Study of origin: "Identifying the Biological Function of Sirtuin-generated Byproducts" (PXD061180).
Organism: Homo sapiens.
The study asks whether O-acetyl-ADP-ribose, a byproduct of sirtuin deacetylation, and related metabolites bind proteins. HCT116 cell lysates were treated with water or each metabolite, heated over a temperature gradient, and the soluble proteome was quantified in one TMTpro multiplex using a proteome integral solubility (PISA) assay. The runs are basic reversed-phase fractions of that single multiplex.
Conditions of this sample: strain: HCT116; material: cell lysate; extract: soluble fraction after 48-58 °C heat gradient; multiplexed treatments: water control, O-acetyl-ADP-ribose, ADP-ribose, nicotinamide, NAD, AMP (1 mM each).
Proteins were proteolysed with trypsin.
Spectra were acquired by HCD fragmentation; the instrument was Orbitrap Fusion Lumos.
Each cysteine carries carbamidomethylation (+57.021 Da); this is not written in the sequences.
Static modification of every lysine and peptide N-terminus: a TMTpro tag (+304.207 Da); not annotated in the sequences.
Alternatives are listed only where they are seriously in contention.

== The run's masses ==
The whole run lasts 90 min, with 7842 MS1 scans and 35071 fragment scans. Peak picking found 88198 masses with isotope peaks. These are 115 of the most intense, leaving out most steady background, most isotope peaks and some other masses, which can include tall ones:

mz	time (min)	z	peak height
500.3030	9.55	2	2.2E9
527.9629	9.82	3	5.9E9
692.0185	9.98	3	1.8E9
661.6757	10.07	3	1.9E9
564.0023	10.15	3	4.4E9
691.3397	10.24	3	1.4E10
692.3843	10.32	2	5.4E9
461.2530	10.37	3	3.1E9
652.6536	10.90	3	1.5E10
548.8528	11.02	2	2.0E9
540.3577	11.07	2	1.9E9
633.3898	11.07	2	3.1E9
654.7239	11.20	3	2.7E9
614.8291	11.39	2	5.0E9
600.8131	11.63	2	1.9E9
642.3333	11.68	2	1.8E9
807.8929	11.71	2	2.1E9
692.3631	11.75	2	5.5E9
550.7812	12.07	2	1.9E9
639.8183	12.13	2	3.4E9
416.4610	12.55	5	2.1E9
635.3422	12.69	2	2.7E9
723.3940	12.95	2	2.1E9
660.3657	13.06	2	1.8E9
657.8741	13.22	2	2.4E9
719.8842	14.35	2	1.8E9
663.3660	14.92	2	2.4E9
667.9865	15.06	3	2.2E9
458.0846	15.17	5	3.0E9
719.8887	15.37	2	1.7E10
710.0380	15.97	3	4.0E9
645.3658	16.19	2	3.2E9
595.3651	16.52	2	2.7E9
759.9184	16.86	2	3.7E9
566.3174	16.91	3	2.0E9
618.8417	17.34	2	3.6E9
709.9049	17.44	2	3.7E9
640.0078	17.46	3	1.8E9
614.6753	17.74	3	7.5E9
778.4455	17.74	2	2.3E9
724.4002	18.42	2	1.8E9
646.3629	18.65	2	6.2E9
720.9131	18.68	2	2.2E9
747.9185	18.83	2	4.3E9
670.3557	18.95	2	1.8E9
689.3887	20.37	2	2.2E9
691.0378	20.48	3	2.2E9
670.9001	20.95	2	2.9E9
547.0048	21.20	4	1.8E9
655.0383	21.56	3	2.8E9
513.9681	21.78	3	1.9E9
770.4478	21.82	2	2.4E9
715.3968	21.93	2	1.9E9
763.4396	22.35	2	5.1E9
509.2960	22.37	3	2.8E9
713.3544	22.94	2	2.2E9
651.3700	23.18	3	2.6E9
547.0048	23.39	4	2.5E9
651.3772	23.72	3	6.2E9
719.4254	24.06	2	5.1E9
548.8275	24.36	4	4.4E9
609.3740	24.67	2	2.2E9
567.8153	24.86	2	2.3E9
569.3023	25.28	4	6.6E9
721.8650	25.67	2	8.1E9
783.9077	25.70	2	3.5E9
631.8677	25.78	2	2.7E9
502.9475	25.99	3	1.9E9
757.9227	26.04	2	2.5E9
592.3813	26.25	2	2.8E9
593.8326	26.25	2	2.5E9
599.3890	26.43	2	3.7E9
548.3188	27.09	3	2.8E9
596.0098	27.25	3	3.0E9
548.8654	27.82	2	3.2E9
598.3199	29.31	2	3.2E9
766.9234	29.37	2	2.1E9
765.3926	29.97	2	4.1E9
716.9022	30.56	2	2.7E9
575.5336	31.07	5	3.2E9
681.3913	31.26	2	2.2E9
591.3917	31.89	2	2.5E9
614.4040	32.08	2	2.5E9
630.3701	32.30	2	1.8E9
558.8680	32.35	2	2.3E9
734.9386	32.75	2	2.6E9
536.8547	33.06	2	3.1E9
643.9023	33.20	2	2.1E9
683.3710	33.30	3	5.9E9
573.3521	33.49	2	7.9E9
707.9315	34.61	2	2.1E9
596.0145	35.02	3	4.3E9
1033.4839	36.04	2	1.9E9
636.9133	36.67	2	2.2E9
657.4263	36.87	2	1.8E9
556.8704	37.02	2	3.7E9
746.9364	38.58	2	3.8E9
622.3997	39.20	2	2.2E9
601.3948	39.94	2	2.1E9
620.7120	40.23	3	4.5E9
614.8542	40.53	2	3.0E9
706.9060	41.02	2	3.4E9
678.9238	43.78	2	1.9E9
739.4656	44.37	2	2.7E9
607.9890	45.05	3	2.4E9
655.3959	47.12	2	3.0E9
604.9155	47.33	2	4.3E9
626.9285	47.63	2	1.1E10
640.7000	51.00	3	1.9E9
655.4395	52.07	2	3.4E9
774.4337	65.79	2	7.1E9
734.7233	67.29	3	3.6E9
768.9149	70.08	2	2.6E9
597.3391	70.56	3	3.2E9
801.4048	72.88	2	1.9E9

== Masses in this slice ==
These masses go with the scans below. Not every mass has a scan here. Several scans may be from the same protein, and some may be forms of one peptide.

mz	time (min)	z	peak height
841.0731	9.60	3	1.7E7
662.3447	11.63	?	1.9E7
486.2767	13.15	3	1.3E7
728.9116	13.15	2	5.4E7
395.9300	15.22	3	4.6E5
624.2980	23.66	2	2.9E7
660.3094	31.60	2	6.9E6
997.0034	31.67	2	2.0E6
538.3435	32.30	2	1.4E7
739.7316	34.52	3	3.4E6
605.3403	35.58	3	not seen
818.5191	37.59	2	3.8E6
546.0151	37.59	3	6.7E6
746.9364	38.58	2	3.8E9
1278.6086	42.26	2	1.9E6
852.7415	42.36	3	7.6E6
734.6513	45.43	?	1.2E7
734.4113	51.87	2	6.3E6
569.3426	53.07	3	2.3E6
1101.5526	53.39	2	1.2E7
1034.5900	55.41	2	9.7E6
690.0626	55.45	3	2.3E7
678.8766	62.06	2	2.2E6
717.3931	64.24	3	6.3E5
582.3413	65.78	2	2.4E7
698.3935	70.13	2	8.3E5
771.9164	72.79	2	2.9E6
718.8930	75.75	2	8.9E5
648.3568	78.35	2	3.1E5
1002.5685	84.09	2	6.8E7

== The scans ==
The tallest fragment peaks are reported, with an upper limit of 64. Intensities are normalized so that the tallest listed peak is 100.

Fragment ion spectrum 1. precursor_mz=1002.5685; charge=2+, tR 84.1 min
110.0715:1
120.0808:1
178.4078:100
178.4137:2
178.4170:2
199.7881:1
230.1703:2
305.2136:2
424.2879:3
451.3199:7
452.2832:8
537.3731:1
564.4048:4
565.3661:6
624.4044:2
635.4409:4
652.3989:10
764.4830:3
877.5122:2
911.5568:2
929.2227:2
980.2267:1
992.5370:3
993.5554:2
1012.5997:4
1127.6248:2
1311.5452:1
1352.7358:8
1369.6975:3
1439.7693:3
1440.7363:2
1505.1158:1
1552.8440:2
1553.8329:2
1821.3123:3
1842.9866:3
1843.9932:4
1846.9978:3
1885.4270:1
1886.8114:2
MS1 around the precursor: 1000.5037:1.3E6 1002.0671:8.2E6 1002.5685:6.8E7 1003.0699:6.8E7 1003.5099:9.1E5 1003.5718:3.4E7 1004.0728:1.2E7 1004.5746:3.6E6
Possible sequences:
* FLSPQDTFEALK	99%
Protein: RNA-binding protein 12 (RBM12, Q9NTZ6)
Annotation:
652.3989 b3+
452.2832 b1+
1352.7358 y9+
451.3199 y1+
565.3661 b2+
564.4048 y2+
635.4409 y3+
1012.5997 y6+
992.5370 b6+
424.2879 a1+
1439.7693 y10+
1369.6975 b9+
764.4830 y4+
1440.7363 b10+
1127.6248 y7+
624.4044 a3+
911.5568 y5+
305.2136 intact tag
1552.8440 y11+
877.5122 b5+
993.5554 parent-H2O++
120.0808 imm. F
537.3731 a2+

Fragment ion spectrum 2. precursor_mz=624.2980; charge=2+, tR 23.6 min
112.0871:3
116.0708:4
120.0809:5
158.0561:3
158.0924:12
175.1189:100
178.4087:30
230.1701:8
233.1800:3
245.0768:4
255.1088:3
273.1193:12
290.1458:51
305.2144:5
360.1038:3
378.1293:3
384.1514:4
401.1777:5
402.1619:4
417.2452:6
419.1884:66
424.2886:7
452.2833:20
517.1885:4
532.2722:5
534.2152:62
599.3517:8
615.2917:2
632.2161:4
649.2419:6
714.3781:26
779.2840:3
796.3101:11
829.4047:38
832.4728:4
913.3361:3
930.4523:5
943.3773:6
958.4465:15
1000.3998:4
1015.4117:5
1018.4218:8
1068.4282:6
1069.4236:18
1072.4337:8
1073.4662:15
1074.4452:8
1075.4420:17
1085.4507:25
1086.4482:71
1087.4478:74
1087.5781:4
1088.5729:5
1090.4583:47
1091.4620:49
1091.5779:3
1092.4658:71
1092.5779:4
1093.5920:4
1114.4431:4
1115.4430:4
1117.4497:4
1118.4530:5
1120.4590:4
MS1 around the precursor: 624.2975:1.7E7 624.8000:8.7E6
Possible sequences:
* FFDDEDR	99%
Protein: Nucleoprotein TPR (TPR, P12270)
Annotation:
175.1189 y1+
419.1884 y3+
534.2152 y4+
290.1458 y2+
829.4047 b4+
714.3781 b3+
452.2833 b1+
958.4465 b5+
1073.4662 b6+
273.1193 y2-NH3+
158.0924 y1-NH3+
796.3101 y6+
599.3517 b2+
424.2886 a1+
649.2419 y5+
120.0809 imm. F
305.2144 intact tag
930.4523 a5+
401.1777 y3-H2O+
517.1885 y4-NH3+
402.1619 y3-NH3+
245.0768 int. DE
632.2161 y5-NH3+
360.1038 int. DDE
378.1293 int. FDD
779.2840 y6-NH3+
112.0871 imm. R-NH3
615.2917 parent-H2O++

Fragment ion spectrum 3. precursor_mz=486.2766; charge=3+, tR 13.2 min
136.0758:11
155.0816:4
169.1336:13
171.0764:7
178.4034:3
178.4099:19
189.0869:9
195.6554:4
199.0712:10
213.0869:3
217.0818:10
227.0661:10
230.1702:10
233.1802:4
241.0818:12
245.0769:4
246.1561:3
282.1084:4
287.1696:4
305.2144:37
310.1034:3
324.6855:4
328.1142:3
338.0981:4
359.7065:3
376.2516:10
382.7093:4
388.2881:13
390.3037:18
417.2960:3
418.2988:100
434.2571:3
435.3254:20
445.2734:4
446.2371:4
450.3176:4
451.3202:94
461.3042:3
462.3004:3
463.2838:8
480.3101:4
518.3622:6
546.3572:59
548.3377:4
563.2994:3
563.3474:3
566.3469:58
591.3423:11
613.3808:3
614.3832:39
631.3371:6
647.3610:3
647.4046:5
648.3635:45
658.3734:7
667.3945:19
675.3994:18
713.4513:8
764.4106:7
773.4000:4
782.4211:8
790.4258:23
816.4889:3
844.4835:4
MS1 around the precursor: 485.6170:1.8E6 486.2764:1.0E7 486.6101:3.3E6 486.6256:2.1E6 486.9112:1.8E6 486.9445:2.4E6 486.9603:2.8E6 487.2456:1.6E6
Possible sequences:
* LQEDTDK	99%
Protein: Nucleoprotein TPR (TPR, P12270)
Annotation:
418.2988 b1+
451.3202 y1+
546.3572 b2+
566.3469 y2+
305.2144 intact tag
790.4258 b4+
667.3945 y3+
675.3994 b3+
390.3037 a1+
199.0712 int. DT-H2O
217.0818 int. DT
227.0661 int. ED-H2O
189.0869 int. DT-CO
782.4211 y4+
764.4106 y4-H2O+
658.3734 b3-NH3+
518.3622 a2+
647.4046 a3+
245.0769 int. ED
548.3377 y2-H2O+
773.4000 b4-NH3+
382.7093 y4-H2O++

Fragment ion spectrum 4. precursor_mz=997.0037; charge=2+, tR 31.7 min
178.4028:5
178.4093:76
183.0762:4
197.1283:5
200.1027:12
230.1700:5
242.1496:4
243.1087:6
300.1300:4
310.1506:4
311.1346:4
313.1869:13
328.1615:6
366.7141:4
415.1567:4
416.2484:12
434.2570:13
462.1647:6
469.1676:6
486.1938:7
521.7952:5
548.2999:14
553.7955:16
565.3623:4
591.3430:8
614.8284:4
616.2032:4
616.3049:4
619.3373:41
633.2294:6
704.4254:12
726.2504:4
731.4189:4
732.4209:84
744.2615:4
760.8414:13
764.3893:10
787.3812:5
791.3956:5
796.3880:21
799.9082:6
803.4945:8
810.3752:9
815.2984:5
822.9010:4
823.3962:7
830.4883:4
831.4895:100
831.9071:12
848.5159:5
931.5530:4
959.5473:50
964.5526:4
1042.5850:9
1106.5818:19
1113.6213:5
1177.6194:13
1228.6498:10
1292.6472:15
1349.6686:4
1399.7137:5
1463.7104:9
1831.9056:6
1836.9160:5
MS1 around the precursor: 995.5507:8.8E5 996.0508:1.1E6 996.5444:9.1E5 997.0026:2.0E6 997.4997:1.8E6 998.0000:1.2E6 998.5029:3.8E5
Possible sequences:
* ENALVQM[+15.9949]ADGNQAQLA	99%
Protein: Polypyrimidine tract-binding protein 1 (PTBP1, P26599)
Annotation:
831.4895 b5+
732.4209 b4+
959.5473 b6+
619.3373 b3+
1106.5818 b7+
1292.6472 b9+
548.2999 b2+
434.2570 b1+
313.1869 y3-H2O+
1177.6194 b8+
704.4254 a4+
200.1027 int. QA
1228.6498 b9-CH4SO+
1042.5850 b7-CH4SO+
1463.7104 b11+
591.3430 a3+
803.4945 a5+
462.1647 int. QM[+15.9949]AD
328.1615 int. QAQ
243.1087 int. NQ
1399.7137 b11-CH4SO+
1113.6213 b8-CH4SO+
415.1567 int. DGNQ
242.1496 int. QL
300.1300 int. GNQ
931.5530 a6+
1349.6686 b10+

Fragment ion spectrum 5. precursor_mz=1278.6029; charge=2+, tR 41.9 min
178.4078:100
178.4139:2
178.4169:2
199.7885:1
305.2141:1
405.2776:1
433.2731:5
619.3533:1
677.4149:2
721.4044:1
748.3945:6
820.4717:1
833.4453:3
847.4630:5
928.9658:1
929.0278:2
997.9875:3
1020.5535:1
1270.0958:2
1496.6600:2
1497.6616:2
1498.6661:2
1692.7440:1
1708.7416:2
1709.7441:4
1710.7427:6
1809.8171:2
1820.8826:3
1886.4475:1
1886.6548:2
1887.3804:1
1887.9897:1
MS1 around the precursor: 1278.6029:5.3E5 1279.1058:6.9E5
Possible sequences:
* QWEVPDTASECDSLNSSIGR via the M+1 peak	90%
Protein: Stromal interaction molecule 2 (STIM2, Q9P246)
Annotation:
748.3945 b3+
1710.7427 y16+ M+2
847.4630 b4+
433.2731 b1+
1709.7441 y16+ M+1
833.4453 y8+
1708.7416 y16+
1498.6661 y14+ M+2
1497.6616 y14+ M+1
1496.6600 y14+
405.2776 a1+
305.2141 intact tag
619.3533 b2+

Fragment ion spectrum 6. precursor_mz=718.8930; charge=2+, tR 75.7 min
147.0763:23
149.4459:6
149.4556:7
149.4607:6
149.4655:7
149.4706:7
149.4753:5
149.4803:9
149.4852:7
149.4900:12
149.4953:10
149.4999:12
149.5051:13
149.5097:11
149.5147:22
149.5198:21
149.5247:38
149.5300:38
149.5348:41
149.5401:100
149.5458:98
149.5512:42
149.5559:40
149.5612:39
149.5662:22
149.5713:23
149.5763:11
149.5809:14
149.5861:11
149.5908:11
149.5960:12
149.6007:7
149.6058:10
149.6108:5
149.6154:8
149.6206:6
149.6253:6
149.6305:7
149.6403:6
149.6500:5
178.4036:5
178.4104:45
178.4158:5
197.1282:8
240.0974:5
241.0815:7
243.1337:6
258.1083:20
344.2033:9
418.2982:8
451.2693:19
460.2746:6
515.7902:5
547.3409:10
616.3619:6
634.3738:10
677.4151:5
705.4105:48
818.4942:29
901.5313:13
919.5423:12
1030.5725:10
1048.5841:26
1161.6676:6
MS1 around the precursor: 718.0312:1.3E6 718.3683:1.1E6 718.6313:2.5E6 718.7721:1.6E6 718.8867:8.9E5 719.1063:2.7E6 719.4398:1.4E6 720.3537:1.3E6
Possible sequences:
* LESALTELEQ	99%
Protein: Nucleoprotein TPR (TPR, P12270)
Annotation:
705.4105 b4+
818.4942 b5+
1048.5841 b7+
147.0763 y1+
258.1083 y2-H2O+
901.5313 b6-H2O+
919.5423 b6+
1030.5725 b7-H2O+
547.3409 b2+
634.3738 b3+
418.2982 b1+
1161.6676 b8+
616.3619 b3-H2O+
677.4151 a4+

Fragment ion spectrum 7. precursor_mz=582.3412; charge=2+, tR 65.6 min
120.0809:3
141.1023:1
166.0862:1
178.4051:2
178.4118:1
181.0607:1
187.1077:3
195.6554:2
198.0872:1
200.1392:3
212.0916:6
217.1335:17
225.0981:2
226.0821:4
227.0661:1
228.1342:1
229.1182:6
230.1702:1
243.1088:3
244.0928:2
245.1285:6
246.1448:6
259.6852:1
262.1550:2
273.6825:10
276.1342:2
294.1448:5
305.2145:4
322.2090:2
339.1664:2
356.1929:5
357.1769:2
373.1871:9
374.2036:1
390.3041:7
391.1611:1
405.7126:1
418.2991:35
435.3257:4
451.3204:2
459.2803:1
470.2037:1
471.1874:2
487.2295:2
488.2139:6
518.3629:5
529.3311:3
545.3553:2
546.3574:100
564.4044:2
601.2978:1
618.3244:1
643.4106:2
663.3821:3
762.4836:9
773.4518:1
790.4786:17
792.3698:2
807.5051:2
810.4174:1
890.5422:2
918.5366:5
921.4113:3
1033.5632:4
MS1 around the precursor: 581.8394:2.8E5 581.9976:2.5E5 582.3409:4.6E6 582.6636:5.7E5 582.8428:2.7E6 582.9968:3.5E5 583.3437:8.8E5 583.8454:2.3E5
Possible sequences:
* IQPFQNL	95%
Protein: Branched-chain-amino-acid aminotransferase, mitochondrial (BCAT2, O15382)
Annotation:
546.3574 b2+
418.2991 b1+
217.1335 int. PF-CO
790.4786 b4+
762.4836 a4+
373.1871 int. QPF
390.3041 a1+
229.1182 y2-NH3+
245.1285 int. PF
246.1448 y2+
356.1929 y3-H2O+
518.3629 a2+
918.5366 b5+
305.2145 intact tag
529.3311 b2-NH3+
243.1088 int. QN
120.0809 imm. F
276.1342 int. FQ
643.4106 b3+
357.1769 y3-NH3+
890.5422 a5+
487.2295 int. PFQN
228.1342 y2-H2O+
618.3244 y5+
374.2036 y3+
601.2978 y5-NH3+
773.4518 b4-NH3+

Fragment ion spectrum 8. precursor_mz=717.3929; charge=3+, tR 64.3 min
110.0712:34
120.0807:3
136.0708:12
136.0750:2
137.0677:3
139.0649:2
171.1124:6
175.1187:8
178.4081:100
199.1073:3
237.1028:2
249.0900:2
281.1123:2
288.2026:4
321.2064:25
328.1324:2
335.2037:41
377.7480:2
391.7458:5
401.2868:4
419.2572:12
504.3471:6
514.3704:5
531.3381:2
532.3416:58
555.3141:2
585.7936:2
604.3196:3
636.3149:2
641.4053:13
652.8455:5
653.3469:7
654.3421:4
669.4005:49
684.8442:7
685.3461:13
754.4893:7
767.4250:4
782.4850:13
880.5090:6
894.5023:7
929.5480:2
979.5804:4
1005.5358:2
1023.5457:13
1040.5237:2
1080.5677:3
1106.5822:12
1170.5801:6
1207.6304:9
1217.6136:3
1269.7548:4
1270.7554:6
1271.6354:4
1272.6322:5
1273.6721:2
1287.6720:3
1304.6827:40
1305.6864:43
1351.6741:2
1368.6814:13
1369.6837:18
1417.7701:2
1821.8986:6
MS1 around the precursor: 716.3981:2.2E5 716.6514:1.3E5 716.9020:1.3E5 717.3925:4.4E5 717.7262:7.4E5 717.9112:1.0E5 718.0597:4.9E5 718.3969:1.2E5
Possible sequences:
* NLHIPTM[+15.9949]EN[-17.0265]GPELILR	70%
Protein: Branched-chain-amino-acid aminotransferase, mitochondrial (BCAT2, O15382), if the peptide is right
Annotation:
532.3416 b2+
669.4005 b3+
1305.6864 y12-CH4SO+ M+1
335.2037 b3++
1304.6827 y12-CH4SO+
110.0712 imm. H
1369.6837 y12+ M+1
782.4850 b4+
641.4053 a3+
1368.6814 y12+
1023.5457 y9+
419.2572 b1+
1106.5822 y10-CH4SO+
1207.6304 y11-CH4SO+
175.1187 y1+
684.8442 y12++
653.3469 y12-CH4SO++ M+1
894.5023 y8+
754.4893 a4+
171.1124 int. PT-CO
1170.5801 y10+
504.3471 a2+
1272.6322 y11+ M+1
652.8455 y12-CH4SO++
514.3704 y4+
391.7458 b4++
288.2026 y2+
401.2868 y3+
1271.6354 y11+
199.1073 int. PT
604.3196 y11-CH4SO++
1005.5358 y9-H2O+
585.7936 y10++
1417.7701 y13-CH4SO+
249.0900 int. TM[+15.9949]
636.3149 y11++

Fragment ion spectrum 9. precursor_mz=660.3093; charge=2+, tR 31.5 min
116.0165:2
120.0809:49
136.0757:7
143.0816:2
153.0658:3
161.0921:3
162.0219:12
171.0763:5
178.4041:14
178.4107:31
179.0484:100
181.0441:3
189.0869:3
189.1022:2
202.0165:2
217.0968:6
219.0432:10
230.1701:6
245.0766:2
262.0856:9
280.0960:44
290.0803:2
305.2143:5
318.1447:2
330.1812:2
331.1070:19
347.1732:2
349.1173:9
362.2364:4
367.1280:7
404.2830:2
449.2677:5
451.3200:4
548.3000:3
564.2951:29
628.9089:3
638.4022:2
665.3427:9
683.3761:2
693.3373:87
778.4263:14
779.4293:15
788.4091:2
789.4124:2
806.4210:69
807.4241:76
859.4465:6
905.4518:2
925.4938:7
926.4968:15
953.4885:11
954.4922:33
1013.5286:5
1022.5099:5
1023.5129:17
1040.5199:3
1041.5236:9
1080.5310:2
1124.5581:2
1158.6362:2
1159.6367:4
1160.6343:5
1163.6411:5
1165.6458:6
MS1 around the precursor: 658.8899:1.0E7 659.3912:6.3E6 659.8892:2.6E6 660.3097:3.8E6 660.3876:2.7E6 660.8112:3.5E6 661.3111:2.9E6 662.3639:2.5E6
Possible sequences:
* GSDELFSTC	99%
Protein: Polypyrimidine tract-binding protein 1 (PTBP1, P26599)
Annotation:
179.0484 y1+
693.3373 b4+
806.4210 b5+
120.0809 imm. F
280.0960 y2+
564.2951 b3+
778.4263 a5+
953.4885 b6+
349.1173 y3-H2O+
262.0856 y2-H2O+
665.3427 a4+
367.1280 y3+
925.4938 a6+
449.2677 b2+
1022.5099 b7-H2O+
171.0763 int. ST-H2O
305.2143 intact tag
362.2364 b1+
189.0869 int. ST
161.0921 int. ST-CO
1040.5199 b7+
788.4091 b5-H2O+
245.0766 int. DE

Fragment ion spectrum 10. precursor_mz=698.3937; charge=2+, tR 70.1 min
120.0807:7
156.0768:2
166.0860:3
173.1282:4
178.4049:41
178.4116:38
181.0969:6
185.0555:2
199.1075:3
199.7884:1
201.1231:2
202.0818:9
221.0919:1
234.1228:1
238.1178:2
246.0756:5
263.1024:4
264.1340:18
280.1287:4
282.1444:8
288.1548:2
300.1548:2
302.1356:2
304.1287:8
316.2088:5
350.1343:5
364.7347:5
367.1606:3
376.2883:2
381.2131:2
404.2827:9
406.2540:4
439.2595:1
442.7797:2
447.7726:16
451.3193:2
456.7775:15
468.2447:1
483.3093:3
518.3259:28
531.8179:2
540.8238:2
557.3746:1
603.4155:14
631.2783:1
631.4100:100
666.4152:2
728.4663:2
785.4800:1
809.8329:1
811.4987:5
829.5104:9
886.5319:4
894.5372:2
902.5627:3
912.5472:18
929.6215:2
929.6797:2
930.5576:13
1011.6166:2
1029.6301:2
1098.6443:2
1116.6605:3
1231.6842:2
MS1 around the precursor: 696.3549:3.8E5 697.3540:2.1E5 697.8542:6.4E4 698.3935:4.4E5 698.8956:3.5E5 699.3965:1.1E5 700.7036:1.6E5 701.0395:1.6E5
Possible sequences:
* VNLPTTVSNF	99%
Protein: RNA-binding protein 12 (RBM12, Q9NTZ6)
Annotation:
631.4100 b3+
518.3259 b2+
912.5472 b6-H2O+
603.4155 a3+
930.5576 b6+
202.0818 int. SN
829.5104 b5+
404.2827 b1+
282.1444 int. PTT-H2O
120.0807 imm. F
181.0969 int. PT-H2O
811.4987 b5-H2O+
350.1343 y3-NH3+
263.1024 y2-NH3+
280.1287 y2+
173.1282 int. TV-CO
199.1075 int. PT
367.1606 y3+
902.5627 a6+
166.0860 y1+
1116.6605 b8+
1011.6166 b7-H2O+
300.1548 int. PTT
201.1231 int. TV
376.2883 a1+
1029.6301 b7+
1098.6443 b8-H2O+
728.4663 b4+
288.1548 int. TVS

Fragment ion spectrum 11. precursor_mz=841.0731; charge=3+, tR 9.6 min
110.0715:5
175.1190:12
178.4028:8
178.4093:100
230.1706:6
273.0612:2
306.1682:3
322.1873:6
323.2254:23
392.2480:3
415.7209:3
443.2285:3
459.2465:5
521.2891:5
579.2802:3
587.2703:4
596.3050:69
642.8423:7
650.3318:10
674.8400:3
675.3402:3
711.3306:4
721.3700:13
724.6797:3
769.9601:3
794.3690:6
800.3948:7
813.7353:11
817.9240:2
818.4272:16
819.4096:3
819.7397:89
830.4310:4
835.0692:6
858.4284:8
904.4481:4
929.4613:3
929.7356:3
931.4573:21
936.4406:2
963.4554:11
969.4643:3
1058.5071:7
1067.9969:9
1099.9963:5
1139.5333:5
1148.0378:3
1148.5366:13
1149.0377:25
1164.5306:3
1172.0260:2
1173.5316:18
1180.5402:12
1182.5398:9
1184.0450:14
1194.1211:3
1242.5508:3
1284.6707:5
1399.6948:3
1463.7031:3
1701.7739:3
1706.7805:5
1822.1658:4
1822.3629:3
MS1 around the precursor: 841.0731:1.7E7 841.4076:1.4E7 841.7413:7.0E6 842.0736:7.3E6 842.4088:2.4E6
Possible sequences: unassigned

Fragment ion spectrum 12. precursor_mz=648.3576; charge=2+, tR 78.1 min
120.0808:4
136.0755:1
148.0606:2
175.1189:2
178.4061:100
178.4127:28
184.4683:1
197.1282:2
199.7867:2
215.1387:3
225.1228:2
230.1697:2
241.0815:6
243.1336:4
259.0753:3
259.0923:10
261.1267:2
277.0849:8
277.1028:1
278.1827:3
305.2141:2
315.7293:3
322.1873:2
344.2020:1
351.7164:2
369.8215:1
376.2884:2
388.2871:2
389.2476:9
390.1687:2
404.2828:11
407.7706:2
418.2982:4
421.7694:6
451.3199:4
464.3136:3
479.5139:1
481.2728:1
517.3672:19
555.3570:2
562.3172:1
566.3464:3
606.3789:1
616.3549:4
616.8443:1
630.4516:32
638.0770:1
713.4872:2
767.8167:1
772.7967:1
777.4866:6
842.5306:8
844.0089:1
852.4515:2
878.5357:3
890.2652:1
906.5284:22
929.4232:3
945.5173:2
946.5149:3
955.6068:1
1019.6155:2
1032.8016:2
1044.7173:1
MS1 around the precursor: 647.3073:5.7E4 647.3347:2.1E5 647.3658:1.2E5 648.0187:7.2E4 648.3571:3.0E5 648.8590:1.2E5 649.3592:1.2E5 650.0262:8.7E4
Possible sequences:
* VLLM[+15.9949]ELEE	99%
Protein: Nucleoprotein TPR (TPR, P12270)
Annotation:
630.4516 b3+
906.5284 b5+
517.3672 b2+
404.2828 b1+
259.0923 y2-H2O+
842.5306 b5-CH4SO+
777.4866 b4+
616.3549 parent-CH4SO++
878.5357 a5+
305.2141 intact tag
376.2884 a1+
148.0606 y1+
713.4872 b4-CH4SO+
1019.6155 b6+
390.1687 int. LM[+15.9949]E
277.1028 y2+

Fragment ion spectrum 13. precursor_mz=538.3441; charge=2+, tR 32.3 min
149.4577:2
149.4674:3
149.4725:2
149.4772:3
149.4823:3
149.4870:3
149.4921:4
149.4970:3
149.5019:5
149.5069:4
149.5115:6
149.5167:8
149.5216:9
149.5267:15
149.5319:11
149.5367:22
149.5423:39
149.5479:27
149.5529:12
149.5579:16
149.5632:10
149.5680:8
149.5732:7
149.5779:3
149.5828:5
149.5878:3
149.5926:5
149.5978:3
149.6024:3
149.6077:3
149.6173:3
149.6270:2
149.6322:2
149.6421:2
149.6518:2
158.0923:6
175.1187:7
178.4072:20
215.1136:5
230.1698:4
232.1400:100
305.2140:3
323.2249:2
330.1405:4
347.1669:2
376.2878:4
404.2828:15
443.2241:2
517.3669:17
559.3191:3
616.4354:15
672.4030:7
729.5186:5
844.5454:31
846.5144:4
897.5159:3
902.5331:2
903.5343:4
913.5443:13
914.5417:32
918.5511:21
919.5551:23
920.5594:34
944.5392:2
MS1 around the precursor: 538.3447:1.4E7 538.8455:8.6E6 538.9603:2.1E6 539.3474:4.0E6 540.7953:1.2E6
Possible sequences:
* VIVIDGR	75%
Annotation:
232.1400 y2+
844.5454 b5+
517.3669 b2+
616.4354 b3+
404.2828 b1+
175.1187 y1+
672.4030 y6+
158.0923 y1-NH3+
215.1136 y2-NH3+
729.5186 b4+
330.1405 y3-NH3+
376.2878 a1+
305.2140 intact tag
559.3191 y5+
347.1669 y3+
443.2241 y4-NH3+

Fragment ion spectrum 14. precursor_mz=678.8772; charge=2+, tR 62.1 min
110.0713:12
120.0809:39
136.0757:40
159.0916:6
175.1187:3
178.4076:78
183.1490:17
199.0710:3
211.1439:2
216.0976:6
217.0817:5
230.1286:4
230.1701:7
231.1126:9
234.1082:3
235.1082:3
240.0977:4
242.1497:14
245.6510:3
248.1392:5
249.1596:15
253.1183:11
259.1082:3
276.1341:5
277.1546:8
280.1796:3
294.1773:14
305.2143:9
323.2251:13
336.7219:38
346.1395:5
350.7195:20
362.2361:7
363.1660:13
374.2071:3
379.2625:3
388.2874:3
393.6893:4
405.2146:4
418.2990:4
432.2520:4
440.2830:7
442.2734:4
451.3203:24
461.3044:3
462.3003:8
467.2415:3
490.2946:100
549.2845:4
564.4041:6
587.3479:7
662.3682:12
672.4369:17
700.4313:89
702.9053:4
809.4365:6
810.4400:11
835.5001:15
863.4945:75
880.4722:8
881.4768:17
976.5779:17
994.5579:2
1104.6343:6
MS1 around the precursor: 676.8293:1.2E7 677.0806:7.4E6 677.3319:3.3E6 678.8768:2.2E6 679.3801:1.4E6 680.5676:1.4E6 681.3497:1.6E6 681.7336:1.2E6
Possible sequences:
* GQPIYIQFS	99%
Protein: Polypyrimidine tract-binding protein 1 (PTBP1, P26599)
Annotation:
490.2946 b2+
700.4313 b4+
863.4945 b5+
136.0757 imm. Y
120.0809 imm. F
976.5779 b6+
183.1490 int. PI-CO
672.4369 a4+
835.5001 a5+
249.1596 int. IY-CO
242.1497 int. IQ
363.1660 y3-H2O+
253.1183 y2+
305.2143 intact tag
277.1546 int. IY
462.3003 a2+
587.3479 b3+
362.2361 b1+
1104.6343 b7+
248.1392 int. QF-CO
276.1341 int. QF
405.2146 int. YIQ
374.2071 int. PIY
235.1082 y2-H2O+
211.1439 int. PI

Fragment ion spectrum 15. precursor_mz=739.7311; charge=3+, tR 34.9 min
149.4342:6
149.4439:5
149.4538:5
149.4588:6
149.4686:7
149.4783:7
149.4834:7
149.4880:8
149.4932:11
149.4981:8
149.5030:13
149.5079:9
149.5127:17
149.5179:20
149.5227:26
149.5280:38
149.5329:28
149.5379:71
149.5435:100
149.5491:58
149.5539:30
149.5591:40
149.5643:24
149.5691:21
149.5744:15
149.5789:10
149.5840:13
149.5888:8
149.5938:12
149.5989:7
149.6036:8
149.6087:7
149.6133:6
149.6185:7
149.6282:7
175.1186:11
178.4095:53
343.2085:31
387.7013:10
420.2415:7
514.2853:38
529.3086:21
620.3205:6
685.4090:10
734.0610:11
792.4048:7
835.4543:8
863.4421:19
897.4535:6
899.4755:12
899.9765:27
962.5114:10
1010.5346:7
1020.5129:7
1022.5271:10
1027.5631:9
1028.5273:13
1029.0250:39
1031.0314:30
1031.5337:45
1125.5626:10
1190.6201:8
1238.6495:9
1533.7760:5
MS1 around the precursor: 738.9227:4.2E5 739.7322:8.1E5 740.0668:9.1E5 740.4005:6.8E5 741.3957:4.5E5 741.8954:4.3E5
Possible sequences:
* DEATAAVIDLNDRPIGSR	99%
Protein: RNA-binding protein 12 (RBM12, Q9NTZ6)
Annotation:
514.2853 y9++
343.2085 y6++
529.3086 y5+
863.4421 b6+
899.4755 y17++
734.0610 parent-NH3+++
175.1186 y1+
1125.5626 y10-NH3+
685.4090 y6+
962.5114 b7+
1027.5631 y9+
1238.6495 y11-NH3+
1190.6201 b9+
792.4048 b5+
420.2415 b1+
1010.5346 y9-NH3+
897.4535 y8-NH3+
620.3205 b3+

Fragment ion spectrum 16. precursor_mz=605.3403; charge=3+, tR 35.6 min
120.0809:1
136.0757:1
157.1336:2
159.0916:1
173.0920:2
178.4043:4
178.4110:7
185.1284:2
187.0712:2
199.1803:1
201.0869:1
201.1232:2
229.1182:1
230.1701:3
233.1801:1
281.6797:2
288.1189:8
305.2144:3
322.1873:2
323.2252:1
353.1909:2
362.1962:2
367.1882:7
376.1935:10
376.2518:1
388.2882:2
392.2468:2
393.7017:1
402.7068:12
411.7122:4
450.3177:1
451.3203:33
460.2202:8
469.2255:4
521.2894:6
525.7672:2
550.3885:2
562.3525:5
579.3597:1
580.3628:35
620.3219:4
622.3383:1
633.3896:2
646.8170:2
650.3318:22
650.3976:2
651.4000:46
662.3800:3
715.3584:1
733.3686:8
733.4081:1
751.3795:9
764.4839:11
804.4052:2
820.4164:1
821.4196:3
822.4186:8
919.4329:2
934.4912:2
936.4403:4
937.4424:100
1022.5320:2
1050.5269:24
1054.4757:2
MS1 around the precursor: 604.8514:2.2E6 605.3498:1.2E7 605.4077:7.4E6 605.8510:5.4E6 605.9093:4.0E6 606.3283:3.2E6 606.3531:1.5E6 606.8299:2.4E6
Possible sequences:
* SEETADLLAEK	99%
Protein: Merlin (NF2, P35240)
Annotation:
937.4424 b6+
651.4000 y3+
580.3628 y2+
451.3203 y1+
1050.5269 b7+
650.3318 b3+
764.4839 y4+
751.3795 b4+
288.1189 int. TAD
822.4186 b5+
733.3686 b4-H2O+
521.2894 b2+
562.3525 y2-H2O+
305.2144 intact tag
919.4329 b6-H2O+
392.2468 b1+
201.1232 int. DL-CO
281.6797 y2-H2O++
173.0920 int. TA
633.3896 y3-H2O+
804.4052 b5-H2O+
185.1284 int. LA
1022.5320 a7+
157.1336 int. LA-CO
187.0712 int. AD
201.0869 int. AE
229.1182 int. DL
622.3383 a3+

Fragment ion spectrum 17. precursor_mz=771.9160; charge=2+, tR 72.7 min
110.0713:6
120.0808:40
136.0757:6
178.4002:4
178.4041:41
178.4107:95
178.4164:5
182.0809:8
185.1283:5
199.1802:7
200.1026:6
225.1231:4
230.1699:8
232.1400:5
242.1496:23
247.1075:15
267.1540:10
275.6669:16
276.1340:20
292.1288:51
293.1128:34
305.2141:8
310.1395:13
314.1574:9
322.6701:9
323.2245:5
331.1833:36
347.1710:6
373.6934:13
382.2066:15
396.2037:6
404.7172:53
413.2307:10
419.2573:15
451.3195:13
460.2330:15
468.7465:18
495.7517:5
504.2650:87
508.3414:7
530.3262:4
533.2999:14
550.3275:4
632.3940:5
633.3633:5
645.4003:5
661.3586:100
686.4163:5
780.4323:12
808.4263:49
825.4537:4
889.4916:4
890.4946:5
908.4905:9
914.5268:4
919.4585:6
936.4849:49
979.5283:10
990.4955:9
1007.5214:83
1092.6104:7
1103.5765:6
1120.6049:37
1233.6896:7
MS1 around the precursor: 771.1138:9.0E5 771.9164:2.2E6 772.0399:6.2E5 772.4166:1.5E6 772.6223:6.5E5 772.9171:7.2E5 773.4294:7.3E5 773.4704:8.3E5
Possible sequences:
* NNQFQALLQY	99%
Protein: Polypyrimidine tract-binding protein 1 (PTBP1, P26599) (or a close relative)
Annotation:
661.3586 b3+
1007.5214 b6+
292.1288 y2-H2O+
808.4263 b4+
936.4849 b5+
120.0808 imm. F
1120.6049 b7+
293.1128 y2-NH3+
242.1496 int. LQ
276.1340 int. QF
419.2573 b1+
533.2999 b2+
310.1395 y2+
780.4323 a4+
979.5283 a6+
990.4955 b6-NH3+
908.4905 a5+
305.2141 intact tag
182.0809 y1+
1233.6896 b8+
1092.6104 a7+
347.1710 int. FQA
1103.5765 b7-NH3+
200.1026 int. QA
919.4585 b5-NH3+
136.0757 imm. Y
633.3633 a3+
185.1283 int. AL

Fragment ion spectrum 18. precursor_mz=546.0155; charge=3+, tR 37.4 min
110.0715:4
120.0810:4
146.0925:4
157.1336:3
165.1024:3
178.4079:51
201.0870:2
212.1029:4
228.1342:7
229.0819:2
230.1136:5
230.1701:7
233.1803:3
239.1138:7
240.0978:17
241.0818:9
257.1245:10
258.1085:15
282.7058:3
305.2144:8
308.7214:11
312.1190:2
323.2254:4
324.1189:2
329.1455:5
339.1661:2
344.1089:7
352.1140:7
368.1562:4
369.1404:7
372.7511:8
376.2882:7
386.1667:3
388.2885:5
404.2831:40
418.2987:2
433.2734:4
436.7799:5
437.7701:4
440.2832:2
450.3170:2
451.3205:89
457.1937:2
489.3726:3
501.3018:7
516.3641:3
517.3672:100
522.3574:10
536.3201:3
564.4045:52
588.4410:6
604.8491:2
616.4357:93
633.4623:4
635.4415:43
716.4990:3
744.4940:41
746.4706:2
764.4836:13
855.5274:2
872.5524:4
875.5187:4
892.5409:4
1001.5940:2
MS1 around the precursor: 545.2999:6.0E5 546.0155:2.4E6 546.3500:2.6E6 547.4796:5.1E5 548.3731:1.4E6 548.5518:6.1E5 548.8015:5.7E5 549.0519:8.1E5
Possible sequences:
* VLVQQEALK	99%
Protein: Branched-chain-amino-acid aminotransferase, mitochondrial (BCAT2, O15382)
Annotation:
517.3672 b2+
616.4357 b3+
451.3205 y1+
564.4045 y2+
635.4415 y3+
744.4940 b4+
404.2831 b1+
240.0978 int. QE-H2O
258.1085 int. QE
764.4836 y4+
257.1245 int. QQ
305.2144 intact tag
376.2882 a1+
228.1342 int. VQ
588.4410 a3+
329.1455 int. QEA
230.1136 int. QE-CO
872.5524 b5+
892.5409 y5+
875.5187 y5-NH3+
437.7701 y5-H2O++
368.1562 int. QQE-H2O
386.1667 int. QQE
716.4990 a4+
489.3726 a2+
282.7058 y2++
1001.5940 b6+
855.5274 b5-NH3+
201.0870 int. EA
746.4706 y4-H2O+

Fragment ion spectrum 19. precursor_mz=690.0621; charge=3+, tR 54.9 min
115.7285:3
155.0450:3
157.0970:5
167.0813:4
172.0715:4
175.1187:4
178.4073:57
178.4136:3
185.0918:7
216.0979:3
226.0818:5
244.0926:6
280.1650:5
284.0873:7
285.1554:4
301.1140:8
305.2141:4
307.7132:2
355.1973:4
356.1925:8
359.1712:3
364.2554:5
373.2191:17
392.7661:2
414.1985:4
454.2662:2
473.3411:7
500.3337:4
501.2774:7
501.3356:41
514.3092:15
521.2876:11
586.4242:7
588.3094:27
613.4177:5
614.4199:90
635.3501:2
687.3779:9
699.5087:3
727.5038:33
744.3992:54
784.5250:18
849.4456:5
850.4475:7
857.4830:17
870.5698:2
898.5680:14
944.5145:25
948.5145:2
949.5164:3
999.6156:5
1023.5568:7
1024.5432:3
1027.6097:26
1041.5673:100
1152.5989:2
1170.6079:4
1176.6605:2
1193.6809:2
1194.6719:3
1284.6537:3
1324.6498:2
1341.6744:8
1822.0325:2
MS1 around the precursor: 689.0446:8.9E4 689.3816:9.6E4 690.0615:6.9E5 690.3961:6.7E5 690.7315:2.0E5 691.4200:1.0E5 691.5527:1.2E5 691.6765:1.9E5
Possible sequences:
* PVLIGNEPSLGVSQPTR	99%
Protein: Branched-chain-amino-acid aminotransferase, mitochondrial (BCAT2, O15382)
Annotation:
1041.5673 y10+
614.4199 b3+
744.3992 y7+
501.3356 b2+
727.5038 b4+
588.3094 y5+
1027.6097 b7+
944.5145 y9+
784.5250 b5+
373.2191 y3+
857.4830 y8+
898.5680 b6+
521.2876 y10++
687.3779 y6+
356.1925 y3-NH3+
301.1140 int. GNE
1341.6744 y13+
473.3411 a2+
586.4242 a3+
1023.5568 y10-H2O+
185.0918 int. PS
501.2774 y4+
244.0926 int. NE
999.6156 a7+
157.0970 int. GV
226.0818 int. NE-H2O
1170.6079 y11+
285.1554 int. IGN
305.2141 intact tag
172.0715 int. GN
167.0813 int. PS-H2O
414.1985 int. IGNE
175.1187 y1+
355.1973 int. PSLG
1024.5432 y10-NH3+
216.0979 int. SQ
699.5087 a4+
1194.6719 b9-NH3+
1284.6537 y12+
870.5698 a6+
1324.6498 y13-NH3+
454.2662 int. PSLGV
1152.5989 y11-H2O+
1193.6809 b9-H2O+

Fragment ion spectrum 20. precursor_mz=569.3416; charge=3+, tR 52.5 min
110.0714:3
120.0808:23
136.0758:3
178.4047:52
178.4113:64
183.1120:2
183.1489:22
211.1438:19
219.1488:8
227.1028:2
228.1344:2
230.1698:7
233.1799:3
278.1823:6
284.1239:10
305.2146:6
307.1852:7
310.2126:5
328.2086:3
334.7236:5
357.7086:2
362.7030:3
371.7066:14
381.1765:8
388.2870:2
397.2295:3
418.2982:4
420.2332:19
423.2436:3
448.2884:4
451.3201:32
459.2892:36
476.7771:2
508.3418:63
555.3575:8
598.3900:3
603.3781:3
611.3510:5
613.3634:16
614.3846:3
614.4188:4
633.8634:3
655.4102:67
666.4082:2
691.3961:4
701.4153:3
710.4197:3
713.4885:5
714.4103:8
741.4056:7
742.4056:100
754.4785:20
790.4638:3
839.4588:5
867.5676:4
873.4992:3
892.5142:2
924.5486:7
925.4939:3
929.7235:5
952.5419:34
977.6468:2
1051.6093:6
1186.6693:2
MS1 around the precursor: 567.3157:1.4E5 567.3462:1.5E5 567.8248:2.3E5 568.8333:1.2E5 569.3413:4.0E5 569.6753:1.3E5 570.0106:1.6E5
Possible sequences:
* PGPGEPLVFGK	99%
Protein: Branched-chain-amino-acid aminotransferase, mitochondrial (BCAT2, O15382)
Annotation:
742.4056 b5+
655.4102 y3+
508.3418 y2+
459.2892 b2+
952.5419 b7+
451.3201 y1+
120.0808 imm. F
183.1489 int. PL-CO
754.4785 y4+
211.1438 int. PL
613.3634 b4+
284.1239 int. PGE
714.4103 a5+
381.1765 int. PGEP
924.5486 a7+
1051.6093 b8+
305.2146 intact tag
310.2126 int. PLV
839.4588 b6+
867.5676 y5+
328.2086 y3++
227.1028 int. EP

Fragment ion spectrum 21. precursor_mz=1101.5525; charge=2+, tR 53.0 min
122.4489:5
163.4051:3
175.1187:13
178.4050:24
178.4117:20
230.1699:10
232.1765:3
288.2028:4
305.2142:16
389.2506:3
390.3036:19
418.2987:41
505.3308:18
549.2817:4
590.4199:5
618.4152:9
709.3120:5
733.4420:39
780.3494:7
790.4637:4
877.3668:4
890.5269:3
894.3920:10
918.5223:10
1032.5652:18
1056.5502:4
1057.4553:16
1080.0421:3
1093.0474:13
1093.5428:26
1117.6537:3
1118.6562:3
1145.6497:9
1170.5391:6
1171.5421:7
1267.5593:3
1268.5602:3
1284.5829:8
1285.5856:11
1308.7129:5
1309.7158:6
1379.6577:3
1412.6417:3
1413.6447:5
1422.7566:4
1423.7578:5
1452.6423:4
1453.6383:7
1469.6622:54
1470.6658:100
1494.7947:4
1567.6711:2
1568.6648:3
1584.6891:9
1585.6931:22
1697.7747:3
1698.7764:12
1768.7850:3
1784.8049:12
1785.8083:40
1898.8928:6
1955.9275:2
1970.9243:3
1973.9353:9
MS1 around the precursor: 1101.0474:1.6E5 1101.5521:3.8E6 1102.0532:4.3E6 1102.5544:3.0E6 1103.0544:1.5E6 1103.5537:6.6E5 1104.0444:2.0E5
Possible sequences:
* LSLDGQNIYNACCTLR	99%
Protein: Polypyrimidine tract-binding protein 1 (PTBP1, P26599)
Annotation:
1469.6622 y12+
418.2987 b1+
733.4420 b4+
1093.5428 parent-NH3++ M+1
390.3036 a1+
505.3308 b2+
1032.5652 b7+
1057.4553 y8+
305.2142 intact tag
1093.0474 parent-NH3++
175.1187 y1+
1784.8049 y15+
1285.5856 y10+ M+1
894.3920 y7+
918.5223 b6+
1584.6891 y13+
1145.6497 b8+
618.4152 b3+
1284.5829 y10+
780.3494 y6+
1453.6383 y12-NH3+ M+1
1171.5421 y9+ M+1
1170.5391 y9+
1309.7158 b9+ M+1
1423.7578 b10+ M+1
709.3120 y5+
590.4199 a3+
1413.6447 y11+ M+1
1308.7129 b9+
549.2817 y4+
1452.6423 y12-NH3+
790.4637 b5+
288.2028 y2+
1422.7566 b10+
877.3668 y7-NH3+
1697.7747 y14+
389.2506 y3+
890.5269 a6+
1118.6562 a8+ M+1
1412.6417 y11+
1117.6537 a8+
1568.6648 y13-NH3+ M+1
1268.5602 y10-NH3+ M+1
1267.5593 y10-NH3+
1567.6711 y13-NH3+

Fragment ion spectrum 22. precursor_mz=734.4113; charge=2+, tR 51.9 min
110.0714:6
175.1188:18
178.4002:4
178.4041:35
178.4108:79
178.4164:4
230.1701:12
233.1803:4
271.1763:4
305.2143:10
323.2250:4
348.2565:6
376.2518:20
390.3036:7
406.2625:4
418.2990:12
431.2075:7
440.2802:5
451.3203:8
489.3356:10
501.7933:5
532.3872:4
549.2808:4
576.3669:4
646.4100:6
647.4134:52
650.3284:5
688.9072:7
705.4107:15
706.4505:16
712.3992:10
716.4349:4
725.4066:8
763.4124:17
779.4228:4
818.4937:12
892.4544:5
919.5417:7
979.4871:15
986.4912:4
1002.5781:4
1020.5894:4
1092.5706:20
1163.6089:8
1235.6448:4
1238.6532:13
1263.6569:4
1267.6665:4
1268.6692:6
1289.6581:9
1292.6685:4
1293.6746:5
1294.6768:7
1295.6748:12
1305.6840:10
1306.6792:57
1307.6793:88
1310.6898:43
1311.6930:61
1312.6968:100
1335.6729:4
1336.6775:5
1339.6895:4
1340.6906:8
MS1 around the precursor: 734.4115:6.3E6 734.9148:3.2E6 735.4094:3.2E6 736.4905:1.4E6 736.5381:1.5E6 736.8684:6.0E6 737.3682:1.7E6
Possible sequences:
* ALSELTTCLR	99%
Protein: Stromal interaction molecule 2 (STIM2, Q9P246)
Annotation:
376.2518 b1+
1092.5706 y9+
175.1188 y1+
763.4124 y6+
979.4871 y8+
705.4107 b4+
818.4937 b5+
305.2143 intact tag
489.3356 b2+
725.4066 parent-H2O++
919.5417 b6+
431.2075 y3-NH3+
348.2565 a1+
650.3284 y5+
892.4544 y7+
549.2808 y4+
576.3669 b3+
1002.5781 b7-H2O+
271.1763 y2-NH3+
1020.5894 b7+

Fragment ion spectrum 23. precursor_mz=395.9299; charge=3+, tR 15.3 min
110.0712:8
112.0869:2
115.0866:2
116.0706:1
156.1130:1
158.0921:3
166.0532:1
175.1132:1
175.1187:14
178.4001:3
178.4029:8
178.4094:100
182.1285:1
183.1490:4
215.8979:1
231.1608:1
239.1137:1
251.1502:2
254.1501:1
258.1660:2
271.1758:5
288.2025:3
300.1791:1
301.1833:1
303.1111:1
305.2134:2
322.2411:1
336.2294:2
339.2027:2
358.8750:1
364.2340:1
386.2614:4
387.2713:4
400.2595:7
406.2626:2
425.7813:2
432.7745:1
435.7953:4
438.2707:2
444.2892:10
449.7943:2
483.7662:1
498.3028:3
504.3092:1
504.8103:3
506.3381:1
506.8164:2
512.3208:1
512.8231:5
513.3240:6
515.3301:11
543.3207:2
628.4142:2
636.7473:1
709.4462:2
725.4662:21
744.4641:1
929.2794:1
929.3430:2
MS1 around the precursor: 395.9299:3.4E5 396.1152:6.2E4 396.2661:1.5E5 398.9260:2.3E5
Possible sequences:
* RPLQVLR	99%
Protein: Cystatin-S (CST4, P01036)
Annotation:
725.4662 y6+
175.1187 y1+
515.3301 y4+
400.2595 b4++
271.1758 y2-NH3+
387.2713 y3+
158.0921 y1-NH3+
498.3028 y4-NH3+
288.2025 y2+
449.7943 b5++
339.2027 int. PLQ
628.4142 y5+
112.0869 imm. R-NH3
305.2134 intact tag
258.1660 y4++
336.2294 b3++
438.2707 int. PLQV
506.3381 b6++
231.1608 b1++

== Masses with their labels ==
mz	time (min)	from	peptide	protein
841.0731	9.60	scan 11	unknown	-
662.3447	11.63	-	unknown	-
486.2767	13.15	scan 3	LQEDTDK	TPR
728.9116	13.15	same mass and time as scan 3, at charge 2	LQEDTDK	TPR
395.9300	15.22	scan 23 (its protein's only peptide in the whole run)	RPLQVLR	CST4 (rests on one peptide)
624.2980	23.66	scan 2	FFDDEDR	TPR
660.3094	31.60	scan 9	GSDELFSTC	PTBP1
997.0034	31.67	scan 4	ENALVQM[+15.9949]ADGNQAQLA	PTBP1
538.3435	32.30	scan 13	VIVIDGR (uncertain)	-
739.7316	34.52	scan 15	DEATAAVIDLNDRPIGSR	RBM12
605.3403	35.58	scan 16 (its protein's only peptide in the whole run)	SEETADLLAEK	NF2 (rests on one peptide)
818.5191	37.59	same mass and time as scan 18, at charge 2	VLVQQEALK	BCAT2
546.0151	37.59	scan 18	VLVQQEALK	BCAT2
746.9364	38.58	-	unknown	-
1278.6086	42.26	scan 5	QWEVPDTASECDSLNSSIGR via the M+1 peak	STIM2
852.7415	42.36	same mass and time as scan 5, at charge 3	QWEVPDTASECDSLNSSIGR via the M+1 peak	STIM2
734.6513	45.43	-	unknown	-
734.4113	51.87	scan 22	ALSELTTCLR	STIM2
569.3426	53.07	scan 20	PGPGEPLVFGK	BCAT2
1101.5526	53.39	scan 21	LSLDGQNIYNACCTLR	PTBP1
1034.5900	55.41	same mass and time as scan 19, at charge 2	PVLIGNEPSLGVSQPTR	BCAT2
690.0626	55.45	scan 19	PVLIGNEPSLGVSQPTR	BCAT2
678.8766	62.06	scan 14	GQPIYIQFS	PTBP1
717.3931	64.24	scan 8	NLHIPTM[+15.9949]EN[-17.0265]GPELILR (uncertain)	BCAT2, if the peptide is right
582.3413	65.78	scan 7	IQPFQNL	BCAT2
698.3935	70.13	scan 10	VNLPTTVSNF	RBM12
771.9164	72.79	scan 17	NNQFQALLQY	PTBP1 (or a close relative)
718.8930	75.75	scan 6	LESALTELEQ	TPR
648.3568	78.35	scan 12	VLLM[+15.9949]ELEE	TPR
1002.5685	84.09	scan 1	FLSPQDTFEALK	RBM12

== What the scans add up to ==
- Scans 1, 10 and 15: 3 peptides of RNA-binding protein 12 (RBM12, Q9NTZ6). These scans cover residues 117-126, 350-361 and 908-925 of its 932 residues.
- Scans 2, 3, 6 and 12: 4 peptides of Nucleoprotein TPR (TPR, P12270). These scans cover residues 468-474, 502-509, 583-592 and 2126-2132 of its 2363 residues.
- Scans 4, 9, 14, 17 and 21: 5 peptides of Polypyrimidine tract-binding protein 1 (PTBP1, P26599). These scans cover residues 15-23, 123-131, 219-228, 239-254 and 401-416 of its 557 residues. 1 of the peptides could also come from a close relative.
- Scans 5 and 22: 2 peptides of Stromal interaction molecule 2 (STIM2, Q9P246). These scans cover residues 419-428 and 587-606 of its 746 residues.
- Scans 7, 18, 19 and 20: 4 peptides of Branched-chain-amino-acid aminotransferase, mitochondrial (BCAT2, O15382). These scans cover residues 49-59, 80-86, 171-187 and 238-246 of its 392 residues. Scan 8 may belong here too.